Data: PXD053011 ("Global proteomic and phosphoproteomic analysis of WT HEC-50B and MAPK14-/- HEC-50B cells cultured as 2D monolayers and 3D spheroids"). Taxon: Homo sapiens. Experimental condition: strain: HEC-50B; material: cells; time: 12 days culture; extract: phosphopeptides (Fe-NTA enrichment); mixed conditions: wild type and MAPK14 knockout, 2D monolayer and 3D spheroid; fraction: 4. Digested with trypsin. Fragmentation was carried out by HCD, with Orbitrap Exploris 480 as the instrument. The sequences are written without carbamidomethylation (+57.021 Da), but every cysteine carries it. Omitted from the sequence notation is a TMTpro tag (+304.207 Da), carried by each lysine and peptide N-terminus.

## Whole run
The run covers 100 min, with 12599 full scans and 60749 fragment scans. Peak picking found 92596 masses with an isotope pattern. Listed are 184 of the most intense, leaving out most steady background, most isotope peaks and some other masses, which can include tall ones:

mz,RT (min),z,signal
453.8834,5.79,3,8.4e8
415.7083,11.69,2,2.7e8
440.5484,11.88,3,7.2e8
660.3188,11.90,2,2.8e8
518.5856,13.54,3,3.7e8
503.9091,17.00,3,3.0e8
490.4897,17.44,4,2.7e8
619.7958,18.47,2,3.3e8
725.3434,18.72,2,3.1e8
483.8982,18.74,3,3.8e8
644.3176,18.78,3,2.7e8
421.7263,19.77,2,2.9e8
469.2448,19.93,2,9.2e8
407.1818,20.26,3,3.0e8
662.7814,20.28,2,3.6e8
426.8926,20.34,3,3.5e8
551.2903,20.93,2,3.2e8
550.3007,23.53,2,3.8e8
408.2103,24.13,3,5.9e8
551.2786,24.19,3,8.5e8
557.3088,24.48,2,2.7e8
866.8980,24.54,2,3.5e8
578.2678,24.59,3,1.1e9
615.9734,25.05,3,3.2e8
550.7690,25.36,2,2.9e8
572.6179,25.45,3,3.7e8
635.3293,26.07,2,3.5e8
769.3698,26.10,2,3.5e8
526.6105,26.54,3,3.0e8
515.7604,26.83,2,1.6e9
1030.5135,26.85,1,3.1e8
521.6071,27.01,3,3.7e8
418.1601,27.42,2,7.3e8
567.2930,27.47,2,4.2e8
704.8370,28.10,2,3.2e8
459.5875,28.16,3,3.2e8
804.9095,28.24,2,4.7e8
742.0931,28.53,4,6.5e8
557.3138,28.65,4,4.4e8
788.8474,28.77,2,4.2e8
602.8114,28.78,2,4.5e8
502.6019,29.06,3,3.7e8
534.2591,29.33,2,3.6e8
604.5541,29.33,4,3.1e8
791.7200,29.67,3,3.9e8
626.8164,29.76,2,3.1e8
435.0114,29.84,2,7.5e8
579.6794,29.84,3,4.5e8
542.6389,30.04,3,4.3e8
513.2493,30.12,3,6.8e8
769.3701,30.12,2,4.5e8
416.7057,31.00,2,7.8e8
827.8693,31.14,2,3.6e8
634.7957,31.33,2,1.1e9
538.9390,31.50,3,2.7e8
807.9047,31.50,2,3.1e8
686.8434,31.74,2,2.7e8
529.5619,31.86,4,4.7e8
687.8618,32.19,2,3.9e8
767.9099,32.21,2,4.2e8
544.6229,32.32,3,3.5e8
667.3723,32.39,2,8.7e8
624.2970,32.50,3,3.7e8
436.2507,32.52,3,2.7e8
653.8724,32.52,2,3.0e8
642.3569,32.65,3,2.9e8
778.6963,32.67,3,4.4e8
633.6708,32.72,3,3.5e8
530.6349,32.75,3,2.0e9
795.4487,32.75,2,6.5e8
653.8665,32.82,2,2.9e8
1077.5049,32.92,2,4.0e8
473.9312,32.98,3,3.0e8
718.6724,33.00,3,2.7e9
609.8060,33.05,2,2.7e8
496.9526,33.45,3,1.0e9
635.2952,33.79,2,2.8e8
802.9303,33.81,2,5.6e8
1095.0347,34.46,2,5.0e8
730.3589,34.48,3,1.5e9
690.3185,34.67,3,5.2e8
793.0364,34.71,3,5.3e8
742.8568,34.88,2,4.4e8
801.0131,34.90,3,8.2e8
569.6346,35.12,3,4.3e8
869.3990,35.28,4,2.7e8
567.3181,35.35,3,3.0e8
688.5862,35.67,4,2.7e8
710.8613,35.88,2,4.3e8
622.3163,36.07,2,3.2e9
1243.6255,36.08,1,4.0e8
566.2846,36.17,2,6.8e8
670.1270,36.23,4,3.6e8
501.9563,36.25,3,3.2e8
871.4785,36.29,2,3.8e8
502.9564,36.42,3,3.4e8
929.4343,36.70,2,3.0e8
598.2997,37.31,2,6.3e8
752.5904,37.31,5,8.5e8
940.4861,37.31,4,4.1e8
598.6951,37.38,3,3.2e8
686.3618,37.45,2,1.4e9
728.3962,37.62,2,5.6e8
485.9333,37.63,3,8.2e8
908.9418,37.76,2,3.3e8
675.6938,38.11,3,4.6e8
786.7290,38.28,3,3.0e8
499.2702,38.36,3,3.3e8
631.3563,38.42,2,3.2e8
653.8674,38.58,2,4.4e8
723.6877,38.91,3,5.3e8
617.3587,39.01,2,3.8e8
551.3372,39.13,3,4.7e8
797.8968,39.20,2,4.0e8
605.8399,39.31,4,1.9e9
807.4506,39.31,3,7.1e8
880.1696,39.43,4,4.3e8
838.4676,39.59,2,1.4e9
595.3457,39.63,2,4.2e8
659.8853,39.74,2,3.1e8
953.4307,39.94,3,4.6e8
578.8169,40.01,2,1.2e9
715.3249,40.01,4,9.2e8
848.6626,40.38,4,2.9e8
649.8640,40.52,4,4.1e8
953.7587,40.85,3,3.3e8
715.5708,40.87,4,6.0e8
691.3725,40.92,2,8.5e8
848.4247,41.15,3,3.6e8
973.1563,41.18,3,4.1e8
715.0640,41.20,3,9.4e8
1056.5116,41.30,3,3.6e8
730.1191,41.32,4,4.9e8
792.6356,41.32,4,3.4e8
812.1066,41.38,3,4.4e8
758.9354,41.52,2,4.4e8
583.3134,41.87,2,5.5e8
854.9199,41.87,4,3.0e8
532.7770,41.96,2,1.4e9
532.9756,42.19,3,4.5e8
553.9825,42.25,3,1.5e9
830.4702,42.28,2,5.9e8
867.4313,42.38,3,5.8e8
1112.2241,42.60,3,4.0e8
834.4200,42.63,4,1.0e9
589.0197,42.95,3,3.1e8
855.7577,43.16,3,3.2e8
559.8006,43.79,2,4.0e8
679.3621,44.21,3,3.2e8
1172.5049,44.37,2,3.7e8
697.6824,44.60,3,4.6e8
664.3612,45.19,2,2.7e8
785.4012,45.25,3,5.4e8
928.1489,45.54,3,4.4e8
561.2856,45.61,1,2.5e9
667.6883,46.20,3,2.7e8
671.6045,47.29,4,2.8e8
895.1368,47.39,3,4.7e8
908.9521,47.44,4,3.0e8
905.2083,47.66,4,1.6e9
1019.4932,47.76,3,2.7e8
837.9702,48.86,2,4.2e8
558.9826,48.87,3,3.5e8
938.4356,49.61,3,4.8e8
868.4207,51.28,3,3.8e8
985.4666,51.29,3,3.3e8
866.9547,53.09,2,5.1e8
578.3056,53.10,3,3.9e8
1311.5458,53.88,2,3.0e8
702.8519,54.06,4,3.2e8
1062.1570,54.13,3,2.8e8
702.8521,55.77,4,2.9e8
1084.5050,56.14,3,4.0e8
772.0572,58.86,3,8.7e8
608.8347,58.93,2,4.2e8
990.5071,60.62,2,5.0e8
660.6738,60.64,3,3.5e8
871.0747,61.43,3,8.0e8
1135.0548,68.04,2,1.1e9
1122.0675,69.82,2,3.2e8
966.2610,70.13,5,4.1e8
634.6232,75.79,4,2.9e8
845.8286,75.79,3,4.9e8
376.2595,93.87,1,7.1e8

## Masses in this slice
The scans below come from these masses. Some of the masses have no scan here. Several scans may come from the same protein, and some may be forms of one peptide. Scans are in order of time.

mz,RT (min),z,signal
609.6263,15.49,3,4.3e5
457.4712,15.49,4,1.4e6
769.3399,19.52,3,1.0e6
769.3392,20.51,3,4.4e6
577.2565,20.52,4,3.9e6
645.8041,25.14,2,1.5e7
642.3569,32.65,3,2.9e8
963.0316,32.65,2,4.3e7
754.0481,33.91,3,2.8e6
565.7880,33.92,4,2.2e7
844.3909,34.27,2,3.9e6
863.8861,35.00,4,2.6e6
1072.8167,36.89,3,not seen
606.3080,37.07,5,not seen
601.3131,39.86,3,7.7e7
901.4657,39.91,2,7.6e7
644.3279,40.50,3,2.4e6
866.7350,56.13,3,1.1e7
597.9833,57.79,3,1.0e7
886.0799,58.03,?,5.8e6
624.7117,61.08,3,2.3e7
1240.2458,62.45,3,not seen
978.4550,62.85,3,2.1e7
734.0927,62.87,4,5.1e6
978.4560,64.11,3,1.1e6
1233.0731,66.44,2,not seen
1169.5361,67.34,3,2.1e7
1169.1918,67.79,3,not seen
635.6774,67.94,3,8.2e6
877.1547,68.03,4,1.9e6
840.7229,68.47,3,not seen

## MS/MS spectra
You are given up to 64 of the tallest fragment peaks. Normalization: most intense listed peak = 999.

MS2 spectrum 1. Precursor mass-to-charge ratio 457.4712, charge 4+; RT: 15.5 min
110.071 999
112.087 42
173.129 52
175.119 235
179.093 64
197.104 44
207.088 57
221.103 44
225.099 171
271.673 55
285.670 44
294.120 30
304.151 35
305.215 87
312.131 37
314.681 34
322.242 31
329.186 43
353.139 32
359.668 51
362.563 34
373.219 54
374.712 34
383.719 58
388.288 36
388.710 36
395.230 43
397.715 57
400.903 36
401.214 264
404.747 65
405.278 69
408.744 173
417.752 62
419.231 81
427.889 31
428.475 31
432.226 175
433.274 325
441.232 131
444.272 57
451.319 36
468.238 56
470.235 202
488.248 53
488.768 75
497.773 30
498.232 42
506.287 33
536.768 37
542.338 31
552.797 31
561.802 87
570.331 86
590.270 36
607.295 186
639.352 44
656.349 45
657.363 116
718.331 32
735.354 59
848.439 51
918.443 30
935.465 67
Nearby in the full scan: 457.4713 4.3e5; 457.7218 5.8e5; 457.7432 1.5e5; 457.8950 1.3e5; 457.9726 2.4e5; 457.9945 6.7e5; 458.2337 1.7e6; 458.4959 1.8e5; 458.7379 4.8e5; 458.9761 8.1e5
Fragment ions: 175.12: y1 +R, 401.21: y3 +PE, 353.14: y5^2 +HS[+79.9663], 433.27: b1 +Q, 570.33: b2 +H, 285.67: b2^2, 657.36: b3 +S, 329.19: b3^2, 397.72: b4^2 +H, 441.23: b5^2 +S, 497.77: b6^2 +I, 561.80: b7^2 +Q, 470.24: y4-H3PO4, 607.30: y5-H3PO4, 304.15: y5-H3PO4^2, 735.35: y6-H3PO4, 848.44: y7-H3PO4, 935.47: y8-H3PO4, 468.24: y8-H3PO4^2, 536.77: y9-H3PO4^2, 639.35: b3-H2O, 388.71: b4-H2O^2, 432.23: b5-H2O^2, 488.77: b6-H2O^2, 552.80: b7-H2O^2, 405.28: a1, 542.34: a2, 197.10: HS-CO internal, 207.09: HS-H2O internal, 225.10: HS internal, 294.12: SHS-H2O internal, 312.13: SHS internal, 110.07: immonium H, 112.09: immonium R-NH3, 305.22: cleaved tag
Best hit: QHSHSIQHS[+79.9663]PER - 0.99
Source protein: Bcl-2-associated transcription factor 1 (BCLAF1, Q9NYF8)

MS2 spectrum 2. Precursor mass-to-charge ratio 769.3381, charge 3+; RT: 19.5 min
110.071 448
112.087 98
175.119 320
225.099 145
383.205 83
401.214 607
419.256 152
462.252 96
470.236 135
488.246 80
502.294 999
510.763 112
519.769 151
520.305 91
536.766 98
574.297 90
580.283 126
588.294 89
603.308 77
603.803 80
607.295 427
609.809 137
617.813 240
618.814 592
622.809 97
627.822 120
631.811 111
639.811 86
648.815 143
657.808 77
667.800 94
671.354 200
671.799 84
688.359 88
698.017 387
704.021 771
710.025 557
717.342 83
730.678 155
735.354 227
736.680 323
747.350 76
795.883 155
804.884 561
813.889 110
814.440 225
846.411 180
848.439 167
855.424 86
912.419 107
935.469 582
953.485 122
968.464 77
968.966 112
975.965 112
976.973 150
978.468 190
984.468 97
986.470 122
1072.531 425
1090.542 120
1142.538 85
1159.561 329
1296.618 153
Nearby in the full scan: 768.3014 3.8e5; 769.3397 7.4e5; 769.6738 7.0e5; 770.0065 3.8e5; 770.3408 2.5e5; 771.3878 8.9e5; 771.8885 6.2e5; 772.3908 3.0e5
Relative to scan 1, the neutral mass is about 479.14 Da heavier. Shared peaks include scan 1's y1 and y3. Moved by the same mass: scan 1's b1 to 912.42 (b5 here).
Fragment ions: 175.12: y1 +R, 401.21: y3 +PE, 419.26: b1 +N, 912.42: b5, 383.21: y3-H2O, 470.24: y4-H3PO4, 607.30: y5-H3PO4, 735.35: y6-H3PO4, 848.44: y7-H3PO4, 935.47: y8-H3PO4, 1072.53: y9-H3PO4, 536.77: y9-H3PO4^2, 1159.56: y10-H3PO4, 580.28: y10-H3PO4^2, 1296.62: y11-H3PO4, 648.82: y11-H3PO4^2, 804.88: y14-H3PO4^2, 502.29: b2-H3PO4, 814.44: b5-H3PO4, 519.77: b7-H3PO4^2, 588.29: b8-H3PO4^2, 631.81: b9-H3PO4^2, 671.80: b9-H2O^2, 688.36: b10-H3PO4^2, 736.68: precursor-H3PO4^3, 225.10: HS internal, 110.07: immonium H, 112.09: immonium R-NH3
Best hit: NT[+79.9663]PSQHSHSIQHS[+79.9663]PER - 0.85 / NTPS[+79.9663]QHSHSIQHS[+79.9663]PER - 0.15
These differ only in where the modification sits.
Source protein: Bcl-2-associated transcription factor 1 (BCLAF1, Q9NYF8)

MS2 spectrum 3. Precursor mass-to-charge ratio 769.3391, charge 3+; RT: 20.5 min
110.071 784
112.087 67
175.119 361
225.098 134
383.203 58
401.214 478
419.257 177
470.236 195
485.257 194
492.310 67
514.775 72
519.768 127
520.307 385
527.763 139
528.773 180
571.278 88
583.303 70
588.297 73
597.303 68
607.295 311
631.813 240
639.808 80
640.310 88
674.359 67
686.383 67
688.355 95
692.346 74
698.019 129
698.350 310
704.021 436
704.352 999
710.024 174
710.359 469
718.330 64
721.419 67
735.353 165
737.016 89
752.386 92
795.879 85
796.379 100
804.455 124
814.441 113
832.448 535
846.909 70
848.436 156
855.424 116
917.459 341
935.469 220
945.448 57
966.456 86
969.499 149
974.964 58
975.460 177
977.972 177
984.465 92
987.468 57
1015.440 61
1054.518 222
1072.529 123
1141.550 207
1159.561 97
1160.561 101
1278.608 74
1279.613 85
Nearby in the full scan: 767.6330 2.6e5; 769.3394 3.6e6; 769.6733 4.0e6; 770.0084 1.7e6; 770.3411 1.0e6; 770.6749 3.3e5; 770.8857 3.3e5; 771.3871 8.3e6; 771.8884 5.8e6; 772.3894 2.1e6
Same precursor as scan 2. A modification may sit on another residue here, which would move the fragments between the two sites. Shared peaks include scan 2's b1, y1 and y3.
Fragment ions: 175.12: y1 +R, 401.21: y3 +PE, 419.26: b1 +N, 520.31: b2 +T, 832.45: b5 +PSQ, 969.50: b6 +H, 485.26: b6^2, 383.20: y3-H2O, 470.24: y4-H3PO4, 607.30: y5-H3PO4, 735.35: y6-H3PO4, 848.44: y7-H3PO4, 935.47: y8-H3PO4, 1015.44: y8-H2O, 1072.53: y9-H3PO4, 686.38: b4-H2O, 814.44: b5-H2O, 519.77: b7-H3PO4^2, 588.30: b8-H3PO4^2, 631.81: b9-H3PO4^2, 688.36: b10-H3PO4^2, 752.39: b11-H3PO4^2, 492.31: a2, 804.46: a5, 225.10: HS internal, 110.07: immonium H, 112.09: immonium R-NH3
Best hit: NTPSQHS[+79.9663]HSIQHS[+79.9663]PER - 0.98
Source protein: Bcl-2-associated transcription factor 1 (BCLAF1, Q9NYF8)

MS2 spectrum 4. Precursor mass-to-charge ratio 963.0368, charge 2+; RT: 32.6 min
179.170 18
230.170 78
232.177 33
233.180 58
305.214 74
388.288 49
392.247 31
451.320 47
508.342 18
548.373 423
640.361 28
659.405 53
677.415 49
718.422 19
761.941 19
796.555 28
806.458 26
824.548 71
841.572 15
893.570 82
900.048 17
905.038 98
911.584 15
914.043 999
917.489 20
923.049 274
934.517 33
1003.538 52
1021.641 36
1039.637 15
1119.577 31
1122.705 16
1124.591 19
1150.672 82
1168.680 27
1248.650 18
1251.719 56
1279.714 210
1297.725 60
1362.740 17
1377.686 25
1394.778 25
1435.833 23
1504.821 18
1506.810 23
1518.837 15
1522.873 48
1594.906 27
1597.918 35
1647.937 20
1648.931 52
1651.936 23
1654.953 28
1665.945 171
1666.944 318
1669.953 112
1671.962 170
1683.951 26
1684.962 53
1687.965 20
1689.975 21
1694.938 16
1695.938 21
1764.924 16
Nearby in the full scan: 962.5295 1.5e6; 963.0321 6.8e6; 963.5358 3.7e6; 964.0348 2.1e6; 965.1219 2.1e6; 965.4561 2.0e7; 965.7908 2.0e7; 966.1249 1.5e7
Fragment ions: 451.32: y1 +K, 548.37: y2 +P, 677.42: y3 +E, 806.46: y4 +E, 934.52: y5 +Q, 392.25: b1 +S, 824.55: b2 +K, 1248.65: b5 +S[+79.9663]QE, 1377.69: b6 +E, 659.41: y3-H2O, 917.49: y5-NH3, 1003.54: y6-H3PO4, 1435.83: y7-H3PO4, 718.42: y7-H3PO4^2, 893.57: b3-H3PO4, 1150.67: b5-H3PO4, 1279.71: b6-H3PO4, 640.36: b6-H3PO4^2, 796.56: a2, 914.04: precursor-H3PO4^2, 305.21: cleaved tag
Best hit: SKS[+79.9663]QEEPK - 0.99
Source protein: Bcl-2-associated transcription factor 1 (BCLAF1, Q9NYF8)

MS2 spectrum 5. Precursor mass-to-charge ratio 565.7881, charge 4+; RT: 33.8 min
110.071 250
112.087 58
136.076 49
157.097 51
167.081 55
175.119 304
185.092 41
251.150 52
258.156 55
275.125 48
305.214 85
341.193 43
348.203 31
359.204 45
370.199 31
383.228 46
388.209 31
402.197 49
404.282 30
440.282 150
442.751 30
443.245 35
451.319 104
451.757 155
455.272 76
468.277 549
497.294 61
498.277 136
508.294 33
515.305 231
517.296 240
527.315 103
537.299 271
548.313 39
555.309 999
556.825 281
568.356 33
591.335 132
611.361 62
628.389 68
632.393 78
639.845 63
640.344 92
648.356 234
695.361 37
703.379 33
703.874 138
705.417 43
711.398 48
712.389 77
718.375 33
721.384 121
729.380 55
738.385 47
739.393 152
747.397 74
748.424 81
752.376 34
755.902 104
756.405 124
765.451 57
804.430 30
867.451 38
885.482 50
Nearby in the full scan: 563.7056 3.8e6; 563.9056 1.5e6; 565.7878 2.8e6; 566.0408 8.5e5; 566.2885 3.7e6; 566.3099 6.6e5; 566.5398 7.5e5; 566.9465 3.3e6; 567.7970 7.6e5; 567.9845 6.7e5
Fragment ions: 175.12: y1 +R, 515.31: y4 +PSR, 258.16: y4^2, 628.39: y5 +I, 765.45: y6 +H, 383.23: y6^2, 451.76: y7^2 +H, 508.29: y8^2 +I, 556.83: y9^2 +P, 468.28: b1 +Y, 555.31: b2 +S, 739.39: b4 +PS, 867.45: b5 +Q, 497.29: y4-H2O, 498.28: y4-NH3, 611.36: y5-NH3, 748.42: y6-NH3, 885.48: y7-NH3, 442.75: y7-H2O^2, 443.25: y7-NH3^2, 548.31: y9-NH3^2, 591.34: y10-H3PO4^2, 648.36: y11-H3PO4^2, 712.39: y12-H3PO4^2, 752.38: y12-H2O^2, 755.90: y13-H3PO4^2, 804.43: y14-H3PO4^2, 537.30: b2-H2O, 721.38: b4-H2O, 440.28: a1, 527.32: a2, 711.40: a4, 157.10: SP-CO internal, 167.08: SP-H2O internal, 185.09: SP internal, 251.15: IH internal, 275.13: HH internal, 341.19: PSR internal, 348.20: PIH internal, 388.21: IHH internal, 110.07: immonium H, 112.09: immonium R-NH3, 136.08: immonium Y, 305.21: cleaved tag, 756.41: y13-H3PO4^2 isotope
Best hit: YSPSQNS[+79.9663]PIHHIPSRR - 0.99
Source protein: Bcl-2-associated transcription factor 1 (BCLAF1, Q9NYF8)

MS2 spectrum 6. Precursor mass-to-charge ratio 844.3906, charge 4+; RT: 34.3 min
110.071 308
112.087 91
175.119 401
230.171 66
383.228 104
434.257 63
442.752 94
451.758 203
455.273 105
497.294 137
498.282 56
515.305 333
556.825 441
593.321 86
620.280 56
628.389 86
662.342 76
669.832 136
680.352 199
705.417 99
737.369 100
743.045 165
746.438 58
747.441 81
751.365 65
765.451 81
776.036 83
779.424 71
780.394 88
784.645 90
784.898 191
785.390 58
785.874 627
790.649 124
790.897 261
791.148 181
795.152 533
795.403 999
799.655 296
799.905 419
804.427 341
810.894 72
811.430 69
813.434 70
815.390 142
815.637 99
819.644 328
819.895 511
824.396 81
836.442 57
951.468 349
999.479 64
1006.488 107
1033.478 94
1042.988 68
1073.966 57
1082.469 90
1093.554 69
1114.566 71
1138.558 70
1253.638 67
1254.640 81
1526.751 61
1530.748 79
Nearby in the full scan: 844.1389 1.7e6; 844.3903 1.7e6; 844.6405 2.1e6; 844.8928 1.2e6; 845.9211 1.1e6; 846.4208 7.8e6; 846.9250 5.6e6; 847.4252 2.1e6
Fragment ions: 175.12: y1 +R, 515.31: y4 +PSR, 628.39: y5 +I, 765.45: y6 +H, 383.23: y6^2, 451.76: y7^2 +H, 556.83: y9^2 +PI, 593.32: b4, 680.35: b5 +S, 779.42: b6 +V, 836.44: b7 +G, 951.47: b8 +N[+0.9840], 497.29: y4-H2O, 498.28: y4-NH3, 747.44: y6-H2O, 442.75: y7-H2O^2, 804.43: y14-H3PO4^2, 662.34: b5-H2O, 785.87: b14-H3PO4^2, 1082.47: b19-H3PO4^2, 819.64: precursor-H3PO4^4, 110.07: immonium H, 112.09: immonium R-NH3, 819.90: precursor-H3PO4^4 isotope
Best hit: SGSGSVGN[+0.9840]GS[+79.9663]SRYSPSQNS[+79.9663]PIHHIPSRR with an M+1 precursor - 0.90
Source protein: Bcl-2-associated transcription factor 1 (BCLAF1, Q9NYF8)

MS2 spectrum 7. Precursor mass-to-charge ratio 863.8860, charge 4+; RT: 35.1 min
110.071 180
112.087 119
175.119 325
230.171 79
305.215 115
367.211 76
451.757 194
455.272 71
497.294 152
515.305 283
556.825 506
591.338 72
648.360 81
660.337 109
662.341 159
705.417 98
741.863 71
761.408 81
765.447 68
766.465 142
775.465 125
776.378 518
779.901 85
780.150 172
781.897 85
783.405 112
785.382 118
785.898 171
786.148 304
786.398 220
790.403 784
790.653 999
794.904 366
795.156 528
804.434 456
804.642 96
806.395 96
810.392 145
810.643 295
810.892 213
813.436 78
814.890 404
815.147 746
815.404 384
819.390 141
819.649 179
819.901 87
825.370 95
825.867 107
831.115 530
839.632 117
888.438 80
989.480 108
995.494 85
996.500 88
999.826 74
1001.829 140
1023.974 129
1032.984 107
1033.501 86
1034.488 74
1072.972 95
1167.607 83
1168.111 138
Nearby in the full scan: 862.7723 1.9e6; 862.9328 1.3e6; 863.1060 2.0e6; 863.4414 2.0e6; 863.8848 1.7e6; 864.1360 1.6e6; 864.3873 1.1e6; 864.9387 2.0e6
Fragment ions: 175.12: y1 +R, 515.31: y4 +PSR, 765.45: y6 +HI, 451.76: y7^2 +H, 556.83: y9^2 +PI, 497.29: y4-H2O, 591.34: y10-H3PO4^2, 648.36: y11-H3PO4^2, 804.43: y14-H3PO4^2, 662.34: b5-H3PO4, 761.41: b6-H3PO4, 660.34: b12-H3PO4^2, 741.86: b13-H3PO4^2, 825.37: b14-H3PO4^2, 110.07: immonium H, 112.09: immonium R-NH3, 305.22: cleaved tag, 825.87: b14-H3PO4^2 isotope
Best hit: S[+79.9663]GSGSVGNGSSRYS[+79.9663]PSQNS[+79.9663]PIHHIPSRR - 0.20 / SGSGS[+79.9663]VGNGSSRYS[+79.9663]PSQNS[+79.9663]PIHHIPSRR - 0.20 / SGS[+79.9663]GSVGNGSSRYS[+79.9663]PSQNS[+79.9663]PIHHIPSRR - 0.20
These differ only in where the modification sits.
Source protein: Bcl-2-associated transcription factor 1 (BCLAF1, Q9NYF8), if the peptide is right

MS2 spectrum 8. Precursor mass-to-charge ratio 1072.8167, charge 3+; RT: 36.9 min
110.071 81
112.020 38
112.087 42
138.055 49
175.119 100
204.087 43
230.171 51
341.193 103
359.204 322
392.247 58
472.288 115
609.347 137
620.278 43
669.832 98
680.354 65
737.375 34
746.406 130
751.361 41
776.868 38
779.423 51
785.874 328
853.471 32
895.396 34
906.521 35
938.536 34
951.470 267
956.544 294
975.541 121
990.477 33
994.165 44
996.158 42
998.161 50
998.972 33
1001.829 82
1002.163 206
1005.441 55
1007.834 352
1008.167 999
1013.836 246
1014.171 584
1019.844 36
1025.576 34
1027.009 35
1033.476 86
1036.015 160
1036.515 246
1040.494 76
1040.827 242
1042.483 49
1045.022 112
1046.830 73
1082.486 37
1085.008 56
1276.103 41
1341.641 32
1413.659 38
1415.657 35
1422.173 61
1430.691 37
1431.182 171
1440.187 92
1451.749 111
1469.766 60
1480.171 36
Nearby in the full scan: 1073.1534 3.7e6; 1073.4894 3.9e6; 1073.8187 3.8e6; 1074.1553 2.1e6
Fragment ions: 175.12: y1 +R, 359.20: y3 +PS, 472.29: y4 +I, 609.35: y5 +H, 746.41: y6 +H, 956.54: y8 +PI, 392.25: b1 +S, 680.35: b5, 779.42: b6 +V, 341.19: y3-H2O, 938.54: y8-H2O, 1451.75: y13-H3PO4, 1085.01: y19-H3PO4^2, 990.48: b9-NH3, 110.07: immonium H, 112.09: immonium R-NH3
Best hit: SGSGSVGNGSSRYS[+79.9663]PSQNS[+79.9663]PIHHIPSR - 0.40 / SGSGSVGNGS[+79.9663]SRYSPSQNS[+79.9663]PIHHIPSR - 0.15 / SGSGSVGNGSS[+79.9663]RYSPSQNS[+79.9663]PIHHIPSR - 0.15 / SGSGSVGNGS[+79.9663]SRYS[+79.9663]PSQNSPIHHIPSR - 0.05
These differ only in where the modification sits.
Source protein: Bcl-2-associated transcription factor 1 (BCLAF1, Q9NYF8), if the peptide is right

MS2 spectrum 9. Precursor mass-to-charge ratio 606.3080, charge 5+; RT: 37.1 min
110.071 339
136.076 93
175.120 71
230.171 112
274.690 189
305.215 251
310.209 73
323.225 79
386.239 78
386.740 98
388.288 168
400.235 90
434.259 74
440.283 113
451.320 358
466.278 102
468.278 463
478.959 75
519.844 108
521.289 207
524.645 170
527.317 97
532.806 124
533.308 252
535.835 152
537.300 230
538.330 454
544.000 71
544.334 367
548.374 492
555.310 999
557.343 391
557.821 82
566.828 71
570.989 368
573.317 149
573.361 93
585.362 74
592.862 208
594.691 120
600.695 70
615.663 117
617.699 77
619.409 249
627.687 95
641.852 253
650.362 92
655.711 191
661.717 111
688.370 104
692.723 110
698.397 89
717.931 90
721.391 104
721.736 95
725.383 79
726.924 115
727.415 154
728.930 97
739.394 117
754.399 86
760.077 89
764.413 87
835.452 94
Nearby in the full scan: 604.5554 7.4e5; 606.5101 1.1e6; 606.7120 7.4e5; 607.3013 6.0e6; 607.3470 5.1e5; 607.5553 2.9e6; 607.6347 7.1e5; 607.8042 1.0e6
Against scan 5, the neutral mass is about 767.38 Da heavier. Shared peaks include scan 5's b1, b2 and b4. Moved by the same mass, divided by the ion's charge: scan 5's y4^2 to 641.85 (y8^2 here), y7^2 to 835.45 (y11^2 here).
Fragment ions: 451.32: y1 +K, 619.41: y3 +PA, 310.21: y3^2, 641.85: y8^2, 698.40: y9^2 +I, 835.45: y11^2 +HH, 468.28: b1 +Y, 555.31: b2 +S, 739.39: b4 +PS, 544.33: y7-H3PO4^2, 592.86: y8-H3PO4^2, 717.93: y10-H3PO4^2, 537.30: b2-H2O, 721.39: b4-H2O, 440.28: a1, 527.32: a2, 110.07: immonium H, 136.08: immonium Y, 305.22: cleaved tag
Best hit: YSPSQNS[+79.9663]PIHHIPSRRS[+79.9663]PAK - 0.75 / YSPSQNS[+79.9663]PIHHIPS[+79.9663]RRSPAK - 0.15
These differ only in where the modification sits.
Source protein: Bcl-2-associated transcription factor 1 (BCLAF1, Q9NYF8)

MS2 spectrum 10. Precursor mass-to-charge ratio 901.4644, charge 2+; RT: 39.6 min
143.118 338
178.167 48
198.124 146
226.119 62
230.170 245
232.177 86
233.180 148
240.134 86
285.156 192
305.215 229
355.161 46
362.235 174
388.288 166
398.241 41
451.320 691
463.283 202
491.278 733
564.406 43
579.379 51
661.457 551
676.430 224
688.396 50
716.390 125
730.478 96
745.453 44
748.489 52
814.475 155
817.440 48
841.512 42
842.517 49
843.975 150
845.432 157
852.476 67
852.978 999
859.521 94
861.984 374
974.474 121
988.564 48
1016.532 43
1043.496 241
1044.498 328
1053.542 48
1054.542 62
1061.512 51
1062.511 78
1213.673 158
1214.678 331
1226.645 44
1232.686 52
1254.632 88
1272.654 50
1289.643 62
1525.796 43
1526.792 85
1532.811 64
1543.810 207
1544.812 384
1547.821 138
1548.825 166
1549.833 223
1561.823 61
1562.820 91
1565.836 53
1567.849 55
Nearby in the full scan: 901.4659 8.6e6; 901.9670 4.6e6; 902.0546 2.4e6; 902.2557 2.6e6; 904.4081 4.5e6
Fragment ions: 451.32: y1 +K, 564.41: y2 +L, 661.46: y3 +P, 362.24: b1 +G, 491.28: b2 +E, 716.39: b4 +PQ, 845.43: b5 +E, 974.47: b6 +E, 730.48: y4-H3PO4, 859.52: y5-H3PO4, 988.56: y6-H3PO4, 1213.67: y8-H3PO4, 1043.50: b7-H3PO4, 463.28: a2, 688.40: a4, 817.44: a5, 852.48: precursor-H3PO4^2, 355.16: EPQ internal, 305.22: cleaved tag
Best hit: GEPQEES[+79.9663]PLK - 0.99
Source protein: Bcl-2-associated transcription factor 1 (BCLAF1, Q9NYF8)

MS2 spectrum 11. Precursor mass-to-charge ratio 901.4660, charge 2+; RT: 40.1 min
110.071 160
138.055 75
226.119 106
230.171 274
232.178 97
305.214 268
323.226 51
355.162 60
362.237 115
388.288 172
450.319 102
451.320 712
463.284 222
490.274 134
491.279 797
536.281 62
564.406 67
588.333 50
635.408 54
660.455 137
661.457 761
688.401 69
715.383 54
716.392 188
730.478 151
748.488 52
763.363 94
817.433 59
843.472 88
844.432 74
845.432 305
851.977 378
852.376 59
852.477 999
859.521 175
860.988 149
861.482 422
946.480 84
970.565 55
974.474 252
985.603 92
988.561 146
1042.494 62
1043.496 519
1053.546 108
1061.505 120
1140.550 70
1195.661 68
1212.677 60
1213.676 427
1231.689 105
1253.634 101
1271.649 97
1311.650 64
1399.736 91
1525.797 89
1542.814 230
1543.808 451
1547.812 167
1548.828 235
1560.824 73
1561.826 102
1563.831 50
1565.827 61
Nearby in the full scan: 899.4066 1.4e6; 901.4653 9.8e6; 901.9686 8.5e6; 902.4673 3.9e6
Same precursor as scan 10 and at about the same time. Recurring here: scan 10's b1, b2, b4, b5, b6, y1, y2 and y3.
Fragment ions: 451.32: y1 +K, 564.41: y2 +L, 661.46: y3 +P, 1311.65: y8, 362.24: b1 +G, 491.28: b2 +E, 588.33: b3 +P, 716.39: b4 +Q, 845.43: b5 +E, 974.47: b6 +E, 730.48: y4-H3PO4, 859.52: y5-H3PO4, 988.56: y6-H3PO4, 1213.68: y8-H3PO4, 1043.50: b7-H3PO4, 1140.55: b8-H3PO4, 1253.63: b9-H3PO4, 463.28: a2, 817.43: a5, 946.48: a6, 852.48: precursor-H3PO4^2, 226.12: PQ internal, 355.16: EPQ internal, 305.21: cleaved tag
Best hit: GEPQEES[+79.9663]PLK - 0.99
Source protein: Bcl-2-associated transcription factor 1 (BCLAF1, Q9NYF8)

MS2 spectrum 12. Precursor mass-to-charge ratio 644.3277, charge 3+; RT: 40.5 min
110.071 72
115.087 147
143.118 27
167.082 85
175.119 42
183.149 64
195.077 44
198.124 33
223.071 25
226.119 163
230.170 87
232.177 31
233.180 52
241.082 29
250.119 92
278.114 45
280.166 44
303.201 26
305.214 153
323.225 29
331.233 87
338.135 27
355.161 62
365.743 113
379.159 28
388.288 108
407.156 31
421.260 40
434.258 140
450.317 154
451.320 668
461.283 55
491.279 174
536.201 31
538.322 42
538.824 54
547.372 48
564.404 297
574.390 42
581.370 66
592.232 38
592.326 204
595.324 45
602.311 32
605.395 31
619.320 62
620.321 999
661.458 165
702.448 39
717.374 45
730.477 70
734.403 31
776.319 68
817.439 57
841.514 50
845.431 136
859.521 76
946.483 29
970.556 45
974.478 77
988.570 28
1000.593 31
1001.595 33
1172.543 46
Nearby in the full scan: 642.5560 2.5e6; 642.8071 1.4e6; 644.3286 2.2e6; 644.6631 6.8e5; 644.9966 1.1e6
Against scan 11, this peptide measures about 129.04 Da heavier. Recurring here: scan 11's y1, y2 and y3. Moved by the same mass: scan 11's b1 to 491.28 (b2 here), b2 to 620.32 (b3 here), b3 to 717.37 (b4 here), b4 to 845.43 (b5 here), b5 to 974.48 (b6 here).
Fragment ions: 451.32: y1 +K, 564.40: y2 +L, 661.46: y3 +P, 331.23: y3^2, 434.26: b1 +E, 491.28: b2 +G, 620.32: b3 +E, 717.37: b4 +P, 845.43: b5 +Q, 974.48: b6 +E, 730.48: y4-H3PO4, 365.74: y4-H3PO4^2, 859.52: y5-H3PO4, 988.57: y6-H3PO4, 602.31: b3-H2O, 1172.54: b8-H3PO4, 592.33: a3, 817.44: a5, 946.48: a6, 198.12: PQ-CO internal, 226.12: PQ internal, 355.16: EPQ internal, 305.21: cleaved tag
Best hit: EGEPQEES[+79.9663]PLK - 0.99
Source protein: Bcl-2-associated transcription factor 1 (BCLAF1, Q9NYF8)

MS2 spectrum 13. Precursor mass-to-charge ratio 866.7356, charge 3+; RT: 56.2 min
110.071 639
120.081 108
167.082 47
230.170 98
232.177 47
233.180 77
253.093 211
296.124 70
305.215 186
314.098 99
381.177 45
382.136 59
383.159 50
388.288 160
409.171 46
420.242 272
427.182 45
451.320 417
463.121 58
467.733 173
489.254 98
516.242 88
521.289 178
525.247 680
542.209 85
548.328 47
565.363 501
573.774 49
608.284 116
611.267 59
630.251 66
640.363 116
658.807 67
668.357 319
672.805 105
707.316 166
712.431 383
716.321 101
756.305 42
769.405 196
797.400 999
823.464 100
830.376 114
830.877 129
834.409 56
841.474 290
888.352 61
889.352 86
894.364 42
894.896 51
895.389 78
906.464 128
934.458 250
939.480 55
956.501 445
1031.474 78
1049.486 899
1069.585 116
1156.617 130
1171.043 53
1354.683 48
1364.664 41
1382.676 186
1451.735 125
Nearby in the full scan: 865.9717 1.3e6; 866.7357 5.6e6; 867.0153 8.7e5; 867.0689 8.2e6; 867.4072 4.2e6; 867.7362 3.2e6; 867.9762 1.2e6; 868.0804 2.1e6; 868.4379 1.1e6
Fragment ions: 451.32: y1 +K, 565.36: y2 +N, 712.43: y3 +F, 841.47: y4 +E, 956.50: y5 +D, 1069.59: y6 +I, 1156.62: y7 +S, 420.24: b1 +D, 521.29: b2 +T, 668.36: b3 +F, 797.40: b4 +E, 934.46: b5 +H, 467.73: b5^2, 1049.49: b6 +D, 525.25: b6^2, 573.77: b7^2 +P, 823.46: y4-H2O, 939.48: y5-NH3, 1354.68: y9-H3PO4, 1451.74: y10-H3PO4, 1031.47: b6-H2O, 516.24: b6-H2O^2, 608.28: b8-H3PO4^2, 672.81: b9-H3PO4^2, 716.32: b10-H3PO4^2, 756.31: b10-H2O^2, 830.38: b12-H3PO4^2, 894.90: b13-H3PO4^2, 640.36: a3, 769.41: a4, 906.46: a5, 253.09: HD internal, 382.14: EHD internal, 110.07: immonium H, 120.08: immonium F, 305.22: cleaved tag, 830.88: b12-H3PO4^2 isotope, 895.39: b13-H3PO4^2 isotope
Best hit: DTFEHDPS[+79.9663]ESIDEFNK - 0.99
Source protein: Bcl-2-associated transcription factor 1 (BCLAF1, Q9NYF8)

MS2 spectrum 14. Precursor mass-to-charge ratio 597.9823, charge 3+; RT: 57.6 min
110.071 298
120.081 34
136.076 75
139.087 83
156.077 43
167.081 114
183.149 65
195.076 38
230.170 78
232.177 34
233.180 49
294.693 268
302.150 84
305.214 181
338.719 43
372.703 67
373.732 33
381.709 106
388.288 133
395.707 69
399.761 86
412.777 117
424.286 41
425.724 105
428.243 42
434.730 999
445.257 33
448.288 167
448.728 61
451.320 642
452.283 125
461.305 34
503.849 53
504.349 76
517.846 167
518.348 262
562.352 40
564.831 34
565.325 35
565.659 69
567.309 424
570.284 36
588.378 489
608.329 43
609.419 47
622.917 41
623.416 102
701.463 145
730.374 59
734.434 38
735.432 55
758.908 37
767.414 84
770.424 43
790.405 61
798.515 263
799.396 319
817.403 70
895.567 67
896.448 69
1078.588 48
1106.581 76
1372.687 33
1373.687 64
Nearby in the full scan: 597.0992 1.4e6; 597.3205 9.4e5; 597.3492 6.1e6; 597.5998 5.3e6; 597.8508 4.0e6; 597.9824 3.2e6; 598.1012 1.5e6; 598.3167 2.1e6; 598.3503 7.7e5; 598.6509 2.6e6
Fragment ions: 451.32: y1 +K, 588.38: y2 +H, 294.69: y2^2, 701.46: y3 +L, 798.52: y4 +P, 399.76: y4^2, 895.57: y5 +P, 448.29: y5^2, 452.28: b1 +F, 567.31: b2 +D, 730.37: b3 +Y, 799.40: b4-H3PO4, 896.45: b5-H3PO4, 1106.58: b7-H3PO4, 424.29: a1, 565.33: precursor-H3PO4^3, 445.26: PPLH internal, 110.07: immonium H, 120.08: immonium F, 136.08: immonium Y, 305.21: cleaved tag, 565.66: precursor-H3PO4^3 isotope
Best hit: FDYS[+79.9663]PPLHK - 0.99
Source protein: Bcl-2-associated transcription factor 1 (BCLAF1, Q9NYF8)

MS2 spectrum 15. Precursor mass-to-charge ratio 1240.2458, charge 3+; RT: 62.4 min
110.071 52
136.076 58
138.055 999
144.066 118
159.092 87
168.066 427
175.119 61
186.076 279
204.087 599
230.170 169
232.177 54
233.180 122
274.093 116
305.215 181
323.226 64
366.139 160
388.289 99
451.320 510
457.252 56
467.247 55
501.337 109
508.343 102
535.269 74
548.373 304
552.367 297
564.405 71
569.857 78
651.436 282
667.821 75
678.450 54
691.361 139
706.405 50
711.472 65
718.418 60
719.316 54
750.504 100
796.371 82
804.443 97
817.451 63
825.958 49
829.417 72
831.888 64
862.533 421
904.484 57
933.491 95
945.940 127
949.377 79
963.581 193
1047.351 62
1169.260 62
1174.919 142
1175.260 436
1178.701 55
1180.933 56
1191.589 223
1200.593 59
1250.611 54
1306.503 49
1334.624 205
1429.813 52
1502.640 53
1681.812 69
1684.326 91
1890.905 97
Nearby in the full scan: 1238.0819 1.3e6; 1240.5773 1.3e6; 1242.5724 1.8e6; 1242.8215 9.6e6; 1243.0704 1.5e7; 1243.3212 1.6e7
Fragment ions: 451.32: y1 +K, 508.34: y2 +G, 718.42: b4, 904.48: b6 +GE, 1334.62: b9 +WED, 667.82: b9^2, 796.37: b11^2 +QE, 831.89: b12^2 +A, 945.94: b14^2 +LD, 706.41: y4-H3PO4, 569.86: y5-H3PO4^2, 136.08: immonium Y, 159.09: immonium W, 305.22: cleaved tag
Best hit: GRAEGEWEDQEALDYFS[+79.9663]DKES[+79.9663]GK - 0.60 / GRAEGEWEDQEALDY[+79.9663]FSDKES[+79.9663]GK - 0.30
These differ only in where the modification sits.
Source protein: Bcl-2-associated transcription factor 1 (BCLAF1, Q9NYF8)

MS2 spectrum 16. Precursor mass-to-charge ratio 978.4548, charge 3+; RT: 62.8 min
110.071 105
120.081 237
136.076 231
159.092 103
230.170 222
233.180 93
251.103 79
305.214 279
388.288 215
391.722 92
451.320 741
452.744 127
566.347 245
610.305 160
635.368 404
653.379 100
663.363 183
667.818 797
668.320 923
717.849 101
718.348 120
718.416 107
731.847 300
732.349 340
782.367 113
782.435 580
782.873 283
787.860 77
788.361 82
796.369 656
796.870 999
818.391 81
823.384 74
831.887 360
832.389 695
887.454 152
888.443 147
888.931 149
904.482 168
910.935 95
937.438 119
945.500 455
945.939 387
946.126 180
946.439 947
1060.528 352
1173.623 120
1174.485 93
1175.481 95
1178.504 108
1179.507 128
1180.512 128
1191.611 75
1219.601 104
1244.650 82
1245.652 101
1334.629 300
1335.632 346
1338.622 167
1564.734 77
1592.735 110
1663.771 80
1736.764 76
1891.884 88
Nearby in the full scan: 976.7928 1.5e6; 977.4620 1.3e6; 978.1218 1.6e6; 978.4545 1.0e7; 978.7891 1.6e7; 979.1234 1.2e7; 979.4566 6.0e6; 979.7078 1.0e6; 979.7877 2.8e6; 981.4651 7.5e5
Fragment ions: 451.32: y1 +K, 566.35: y2 +D, 718.42: b4, 904.48: b6 +GE, 452.74: b6^2, 1219.60: b8 +WE, 610.31: b8^2, 1334.63: b9 +D, 667.82: b9^2, 731.85: b10^2 +Q, 796.37: b11^2 +E, 831.89: b12^2 +A, 945.94: b14^2 +LD, 635.37: y3-H3PO4, 782.44: y4-H3PO4, 391.72: y4-H3PO4^2, 945.50: y5-H3PO4, 1060.53: y6-H3PO4, 1244.65: y8-H3PO4, 887.45: b6-NH3, 787.86: b11-NH3^2, 937.44: b14-NH3^2, 1191.61: a8, 120.08: immonium F, 136.08: immonium Y, 159.09: immonium W, 305.21: cleaved tag, 668.32: b9^2 isotope, 732.35: b10^2 isotope, 788.36: b11-NH3^2 isotope, 796.87: b11^2 isotope, 832.39: b12^2 isotope, 1245.65: y8-H3PO4 isotope, 1335.63: b9 isotope
Best hit: GRAEGEWEDQEALDYFS[+79.9663]DK - 0.99
Source protein: Bcl-2-associated transcription factor 1 (BCLAF1, Q9NYF8)

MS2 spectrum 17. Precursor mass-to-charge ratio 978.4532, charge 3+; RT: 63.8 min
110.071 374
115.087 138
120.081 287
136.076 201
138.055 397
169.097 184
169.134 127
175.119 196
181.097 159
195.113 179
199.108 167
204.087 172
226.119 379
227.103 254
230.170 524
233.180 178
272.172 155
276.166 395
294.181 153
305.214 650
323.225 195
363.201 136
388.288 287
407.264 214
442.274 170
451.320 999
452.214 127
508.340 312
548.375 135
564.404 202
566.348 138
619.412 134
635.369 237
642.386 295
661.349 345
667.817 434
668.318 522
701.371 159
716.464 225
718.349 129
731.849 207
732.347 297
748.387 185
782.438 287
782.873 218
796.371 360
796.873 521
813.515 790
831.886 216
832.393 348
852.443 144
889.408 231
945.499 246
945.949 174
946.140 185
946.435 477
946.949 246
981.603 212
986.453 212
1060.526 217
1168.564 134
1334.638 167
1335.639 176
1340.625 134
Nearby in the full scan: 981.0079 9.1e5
Same precursor as scan 16. Recurring here: that scan's b9, b9^2, b10^2, b11^2, b12^2, b14^2, y1 and y2.
Fragment ions: 451.32: y1 +K, 566.35: y2 +D, 1334.64: b9, 667.82: b9^2, 731.85: b10^2 +Q, 796.37: b11^2 +E, 831.89: b12^2 +A, 945.95: b14^2 +LD, 635.37: y3-H3PO4, 782.44: y4-H3PO4, 945.50: y5-H3PO4, 1060.53: y6-H3PO4, 120.08: immonium F, 136.08: immonium Y, 305.21: cleaved tag, 668.32: b9^2 isotope, 732.35: b10^2 isotope, 796.87: b11^2 isotope, 832.39: b12^2 isotope, 1335.64: b9 isotope
Best hit: GRAEGEWEDQEALDYFS[+79.9663]DK - 0.99
Source protein: Bcl-2-associated transcription factor 1 (BCLAF1, Q9NYF8)

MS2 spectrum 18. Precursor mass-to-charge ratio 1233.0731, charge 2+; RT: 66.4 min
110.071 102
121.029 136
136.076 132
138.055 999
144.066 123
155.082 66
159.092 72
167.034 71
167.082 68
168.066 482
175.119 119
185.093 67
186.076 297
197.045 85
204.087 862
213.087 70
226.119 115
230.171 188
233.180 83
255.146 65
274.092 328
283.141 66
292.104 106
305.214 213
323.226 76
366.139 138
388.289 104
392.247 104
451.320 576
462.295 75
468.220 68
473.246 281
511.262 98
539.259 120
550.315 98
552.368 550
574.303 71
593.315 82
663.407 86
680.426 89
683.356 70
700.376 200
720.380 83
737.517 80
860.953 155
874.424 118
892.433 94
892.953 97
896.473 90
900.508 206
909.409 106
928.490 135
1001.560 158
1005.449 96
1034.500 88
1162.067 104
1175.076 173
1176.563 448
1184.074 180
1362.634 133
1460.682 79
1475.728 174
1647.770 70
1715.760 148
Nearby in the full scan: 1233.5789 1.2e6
Fragment ions: 175.12: y1 +R, 473.25: y4 +NSP, 909.41: y8, 1176.56: y11 +PGL, 1362.63: y12 +W, 1475.73: y13 +I, 1647.77: y15 +GD, 392.25: b1 +S, 550.32: b3 +SA, 255.15: y2-NH3, 720.38: b5-H3PO4, 892.43: b7-H3PO4, 1184.07: precursor-H3PO4^2, 136.08: immonium Y, 159.09: immonium W, 305.21: cleaved tag
Best hit: SSATS[+79.9663]GDIWPGLSAYDNSPR - 0.50 / SSAT[+79.9663]SGDIWPGLSAYDNSPR - 0.35
These differ only in where the modification sits.
Source protein: Bcl-2-associated transcription factor 1 (BCLAF1, Q9NYF8)

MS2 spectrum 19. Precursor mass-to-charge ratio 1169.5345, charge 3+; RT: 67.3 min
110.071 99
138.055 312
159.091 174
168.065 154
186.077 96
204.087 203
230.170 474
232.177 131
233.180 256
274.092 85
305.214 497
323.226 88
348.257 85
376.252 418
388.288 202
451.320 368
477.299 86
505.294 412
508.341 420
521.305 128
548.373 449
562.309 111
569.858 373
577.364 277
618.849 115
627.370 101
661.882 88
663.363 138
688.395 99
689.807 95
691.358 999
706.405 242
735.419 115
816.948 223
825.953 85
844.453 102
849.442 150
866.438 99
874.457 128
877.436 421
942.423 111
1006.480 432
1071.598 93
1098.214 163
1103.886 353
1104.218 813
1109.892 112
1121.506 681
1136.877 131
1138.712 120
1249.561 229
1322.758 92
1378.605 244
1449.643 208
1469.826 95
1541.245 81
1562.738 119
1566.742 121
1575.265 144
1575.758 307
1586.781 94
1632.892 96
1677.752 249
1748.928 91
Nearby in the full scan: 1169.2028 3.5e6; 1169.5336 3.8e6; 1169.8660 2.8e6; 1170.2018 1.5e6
Fragment ions: 451.32: y1 +K, 508.34: y2 +G, 618.85: y5^2 +KES[+79.9663], 376.25: b1 +A, 505.29: b2 +E, 562.31: b3 +G, 691.36: b4 +E, 877.44: b5 +W, 1006.48: b6 +E, 1121.51: b7 +D, 1249.56: b8 +Q, 1378.61: b9 +E, 1449.64: b10 +A, 1562.74: b11 +L, 1677.75: b12 +D, 577.36: y3-H3PO4, 706.41: y4-H3PO4, 1138.71: y5-H3PO4, 569.86: y5-H3PO4^2, 627.37: y6-H3PO4^2, 348.26: a1, 477.30: a2, 663.36: a4, 849.44: a5, 159.09: immonium W, 305.21: cleaved tag
Best hit: AEGEWEDQEALDYFS[+79.9663]DKES[+79.9663]GK with an M+1 precursor - 0.70 / AEGEWEDQEALDY[+79.9663]FSDKES[+79.9663]GK with an M+1 precursor - 0.25
These differ only in where the modification sits.
Source protein: Bcl-2-associated transcription factor 1 (BCLAF1, Q9NYF8)

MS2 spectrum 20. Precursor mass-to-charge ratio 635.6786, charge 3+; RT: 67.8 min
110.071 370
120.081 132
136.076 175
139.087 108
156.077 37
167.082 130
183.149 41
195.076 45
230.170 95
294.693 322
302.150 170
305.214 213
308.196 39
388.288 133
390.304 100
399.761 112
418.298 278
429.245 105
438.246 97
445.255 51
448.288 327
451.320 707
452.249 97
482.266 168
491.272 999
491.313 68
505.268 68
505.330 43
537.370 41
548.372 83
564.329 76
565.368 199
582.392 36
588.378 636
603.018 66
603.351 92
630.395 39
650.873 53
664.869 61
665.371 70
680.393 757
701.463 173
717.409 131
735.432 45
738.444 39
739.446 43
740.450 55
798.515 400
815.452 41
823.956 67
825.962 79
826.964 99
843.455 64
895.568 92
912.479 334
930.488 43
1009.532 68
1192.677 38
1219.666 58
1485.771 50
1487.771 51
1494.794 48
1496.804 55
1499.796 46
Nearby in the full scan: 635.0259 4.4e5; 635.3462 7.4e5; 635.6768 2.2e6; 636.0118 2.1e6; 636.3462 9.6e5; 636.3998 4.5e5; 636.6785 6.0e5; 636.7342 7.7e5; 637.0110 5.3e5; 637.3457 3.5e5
Compared with scan 14, the neutral mass is about 113.09 Da heavier. Recurring here: scan 14's y1, y2, y2^2, y3, y4, y4^2, y5 and y5^2. Moved by the same mass: scan 14's b1 to 565.37 (b2 here), b2 to 680.39 (b3 here), b3 to 843.46 (b4 here).
Fragment ions: 451.32: y1 +K, 588.38: y2 +H, 294.69: y2^2, 701.46: y3 +L, 798.52: y4 +P, 399.76: y4^2, 895.57: y5 +P, 448.29: y5^2, 418.30: b1 +L, 565.37: b2 +F, 680.39: b3 +D, 843.46: b4 +Y, 564.33: y7-H3PO4^2, 912.48: b5-H3PO4, 1009.53: b6-H3PO4, 1219.67: b8-H3PO4, 390.30: a1, 537.37: a2, 603.02: precursor-H3PO4^3, 308.20: PPL internal, 445.26: PPLH internal, 110.07: immonium H, 120.08: immonium F, 136.08: immonium Y, 305.21: cleaved tag, 603.35: precursor-H3PO4^3 isotope
Best hit: LFDYS[+79.9663]PPLHK - 0.99
Source protein: Bcl-2-associated transcription factor 1 (BCLAF1, Q9NYF8)

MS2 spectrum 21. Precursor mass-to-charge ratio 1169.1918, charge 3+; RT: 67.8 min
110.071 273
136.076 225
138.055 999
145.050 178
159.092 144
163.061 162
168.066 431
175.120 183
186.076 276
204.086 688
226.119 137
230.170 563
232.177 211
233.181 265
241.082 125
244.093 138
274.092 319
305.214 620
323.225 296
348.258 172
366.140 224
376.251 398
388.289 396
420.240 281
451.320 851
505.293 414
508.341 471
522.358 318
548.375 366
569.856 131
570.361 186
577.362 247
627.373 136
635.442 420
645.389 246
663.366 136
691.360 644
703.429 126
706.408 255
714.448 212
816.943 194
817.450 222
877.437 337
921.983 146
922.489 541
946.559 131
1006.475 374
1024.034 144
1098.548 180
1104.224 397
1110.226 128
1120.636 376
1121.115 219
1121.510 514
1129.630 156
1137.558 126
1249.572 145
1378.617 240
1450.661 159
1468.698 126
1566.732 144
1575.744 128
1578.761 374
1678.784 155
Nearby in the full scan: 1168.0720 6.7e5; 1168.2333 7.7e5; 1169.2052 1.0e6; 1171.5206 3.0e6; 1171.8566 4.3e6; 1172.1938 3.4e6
Fragment ions: 451.32: y1 +K, 508.34: y2 +G, 376.25: b1 +A, 505.29: b2 +E, 691.36: b4 +GE, 877.44: b5 +W, 1006.48: b6 +E, 1121.51: b7 +D, 1249.57: b8 +Q, 1378.62: b9 +E, 577.36: y3-H3PO4, 706.41: y4-H3PO4, 569.86: y5-H3PO4^2, 627.37: y6-H3PO4^2, 1450.66: b19-H3PO4^2, 348.26: a1, 663.37: a4, 136.08: immonium Y, 159.09: immonium W, 305.21: cleaved tag, 570.36: y5-H3PO4^2 isotope
Best hit: AEGEWEDQEALDYFS[+79.9663]DKES[+79.9663]GK - 0.70 / AEGEWEDQEALDY[+79.9663]FSDKES[+79.9663]GK - 0.20
These differ only in where the modification sits.
Source protein: Bcl-2-associated transcription factor 1 (BCLAF1, Q9NYF8)

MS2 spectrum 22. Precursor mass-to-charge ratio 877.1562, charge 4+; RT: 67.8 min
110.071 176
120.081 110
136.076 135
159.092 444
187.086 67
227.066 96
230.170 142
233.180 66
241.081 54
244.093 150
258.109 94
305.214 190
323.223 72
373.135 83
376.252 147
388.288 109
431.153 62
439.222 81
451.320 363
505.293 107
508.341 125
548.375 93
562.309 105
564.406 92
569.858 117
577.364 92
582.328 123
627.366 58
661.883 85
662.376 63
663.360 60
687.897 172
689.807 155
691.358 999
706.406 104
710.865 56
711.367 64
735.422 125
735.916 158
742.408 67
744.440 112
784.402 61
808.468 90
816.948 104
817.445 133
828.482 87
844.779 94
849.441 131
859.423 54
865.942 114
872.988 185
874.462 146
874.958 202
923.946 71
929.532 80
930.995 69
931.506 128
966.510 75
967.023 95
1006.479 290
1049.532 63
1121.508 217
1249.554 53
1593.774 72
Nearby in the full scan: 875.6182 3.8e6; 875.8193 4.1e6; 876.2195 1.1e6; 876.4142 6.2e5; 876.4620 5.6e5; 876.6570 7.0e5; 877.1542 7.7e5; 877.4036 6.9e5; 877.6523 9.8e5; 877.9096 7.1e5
Fragment ions: 451.32: y1 +K, 508.34: y2 +G, 376.25: b1 +A, 505.29: b2 +E, 691.36: b4 +GE, 1006.48: b6 +WE, 1121.51: b7 +D, 1249.55: b8 +Q, 577.36: y3-H3PO4, 706.41: y4-H3PO4, 569.86: y5-H3PO4^2, 627.37: y6-H3PO4^2, 710.87: y7-H3PO4^2, 784.40: y8-H3PO4^2, 865.94: y9-H3PO4^2, 859.42: b5-H2O, 663.36: a4, 244.09: DQ internal, 258.11: QE internal, 373.14: EDQ internal, 431.15: WED internal, 120.08: immonium F, 136.08: immonium Y, 159.09: immonium W, 305.21: cleaved tag, 711.37: y7-H3PO4^2 isotope
Best hit: AEGEWEDQEALDYFS[+79.9663]DKES[+79.9663]GK - 0.98
Source protein: Bcl-2-associated transcription factor 1 (BCLAF1, Q9NYF8)

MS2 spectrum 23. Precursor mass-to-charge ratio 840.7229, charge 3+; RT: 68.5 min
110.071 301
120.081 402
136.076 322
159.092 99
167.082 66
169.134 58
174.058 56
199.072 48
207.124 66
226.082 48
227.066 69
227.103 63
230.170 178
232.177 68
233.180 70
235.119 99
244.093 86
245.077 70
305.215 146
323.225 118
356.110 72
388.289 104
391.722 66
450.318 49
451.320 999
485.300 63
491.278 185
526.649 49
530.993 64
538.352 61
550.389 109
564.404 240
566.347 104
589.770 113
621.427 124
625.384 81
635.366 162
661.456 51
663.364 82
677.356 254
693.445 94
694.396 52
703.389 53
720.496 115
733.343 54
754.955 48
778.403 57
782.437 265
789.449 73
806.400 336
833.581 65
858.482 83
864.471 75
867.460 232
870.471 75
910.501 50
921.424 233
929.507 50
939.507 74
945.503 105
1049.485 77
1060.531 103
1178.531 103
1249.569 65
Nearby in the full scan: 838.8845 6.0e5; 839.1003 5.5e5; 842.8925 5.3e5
Compared with scan 16, the neutral mass is about 413.20 Da lighter. Shared peaks include that scan's y1 and y2. Shifted by that mass: that scan's b6 to 491.28 (b2 here), b8 to 806.40 (b4 here), b9 to 921.42 (b5 here).
Fragment ions: 451.32: y1 +K, 566.35: y2 +D, 733.34: y3 +S[+79.9663], 491.28: b2 +GE, 677.36: b3 +W, 806.40: b4 +E, 921.42: b5 +D, 1049.49: b6 +Q, 1178.53: b7 +E, 1249.57: b8 +A, 635.37: y3-H3PO4, 782.44: y4-H3PO4, 391.72: y4-H3PO4^2, 945.50: y5-H3PO4, 1060.53: y6-H3PO4, 778.40: a4, 227.07: ED-H2O internal, 244.09: DQ internal, 245.08: ED internal, 120.08: immonium F, 136.08: immonium Y, 159.09: immonium W, 305.22: cleaved tag
Best hit: GEWEDQEALDYFS[+79.9663]DK - 0.99
Source protein: Bcl-2-associated transcription factor 1 (BCLAF1, Q9NYF8)

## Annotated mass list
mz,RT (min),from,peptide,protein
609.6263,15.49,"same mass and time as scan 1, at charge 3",QHSHSIQHS[+79.9663]PER,BCLAF1
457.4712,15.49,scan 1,QHSHSIQHS[+79.9663]PER,BCLAF1
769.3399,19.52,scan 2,NT[+79.9663]PSQHSHSIQHS[+79.9663]PER (site uncertain),BCLAF1
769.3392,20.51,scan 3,NTPSQHS[+79.9663]HSIQHS[+79.9663]PER,BCLAF1
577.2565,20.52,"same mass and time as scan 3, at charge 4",NTPSQHS[+79.9663]HSIQHS[+79.9663]PER,BCLAF1
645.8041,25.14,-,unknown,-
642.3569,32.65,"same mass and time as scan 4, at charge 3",SKS[+79.9663]QEEPK,BCLAF1
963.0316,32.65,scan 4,SKS[+79.9663]QEEPK,BCLAF1
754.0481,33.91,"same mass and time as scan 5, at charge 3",YSPSQNS[+79.9663]PIHHIPSRR,BCLAF1
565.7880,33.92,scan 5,YSPSQNS[+79.9663]PIHHIPSRR,BCLAF1
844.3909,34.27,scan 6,SGSGSVGN[+0.9840]GS[+79.9663]SRYSPSQNS[+79.9663]PIHHIPSRR with an M+1 precursor,BCLAF1
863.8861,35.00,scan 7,S[+79.9663]GSGSVGNGSSRYS[+79.9663]PSQNS[+79.9663]PIHHIPSRR (only a guess),"BCLAF1, if the peptide is right"
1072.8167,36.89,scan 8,SGSGSVGNGSSRYS[+79.9663]PSQNS[+79.9663]PIHHIPSR (only a guess),"BCLAF1, if the peptide is right"
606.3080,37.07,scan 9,YSPSQNS[+79.9663]PIHHIPSRRS[+79.9663]PAK (site uncertain),BCLAF1
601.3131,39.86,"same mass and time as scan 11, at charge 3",GEPQEES[+79.9663]PLK,BCLAF1
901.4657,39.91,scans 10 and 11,GEPQEES[+79.9663]PLK,BCLAF1
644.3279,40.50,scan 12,EGEPQEES[+79.9663]PLK,BCLAF1
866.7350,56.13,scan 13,DTFEHDPS[+79.9663]ESIDEFNK,BCLAF1
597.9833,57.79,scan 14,FDYS[+79.9663]PPLHK,BCLAF1
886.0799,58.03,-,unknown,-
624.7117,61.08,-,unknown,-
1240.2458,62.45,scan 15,GRAEGEWEDQEALDYFS[+79.9663]DKES[+79.9663]GK (site uncertain),BCLAF1
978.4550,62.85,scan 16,GRAEGEWEDQEALDYFS[+79.9663]DK,BCLAF1
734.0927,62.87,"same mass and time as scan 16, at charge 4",GRAEGEWEDQEALDYFS[+79.9663]DK,BCLAF1
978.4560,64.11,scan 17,GRAEGEWEDQEALDYFS[+79.9663]DK,BCLAF1
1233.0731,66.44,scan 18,SSATS[+79.9663]GDIWPGLSAYDNSPR (site uncertain),BCLAF1
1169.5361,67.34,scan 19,AEGEWEDQEALDYFS[+79.9663]DKES[+79.9663]GK with an M+1 precursor (site uncertain),BCLAF1
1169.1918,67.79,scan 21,AEGEWEDQEALDYFS[+79.9663]DKES[+79.9663]GK (site uncertain),BCLAF1
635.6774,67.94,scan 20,LFDYS[+79.9663]PPLHK,BCLAF1
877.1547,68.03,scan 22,AEGEWEDQEALDYFS[+79.9663]DKES[+79.9663]GK,BCLAF1
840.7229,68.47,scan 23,GEWEDQEALDYFS[+79.9663]DK,BCLAF1

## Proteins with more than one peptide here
- Scans 1, 2, 3, 4, 5, 6, 9, 10, 11, 12, 13, 14, 15, 16, 17, 18, 19, 20, 21, 22 and 23: 16 peptides of Bcl-2-associated transcription factor 1 (BCLAF1, Q9NYF8). These scans cover residues 170-224, 256-303, 369-391 and 508-517 of its 920 residues. Scans 7 and 8 may belong here too.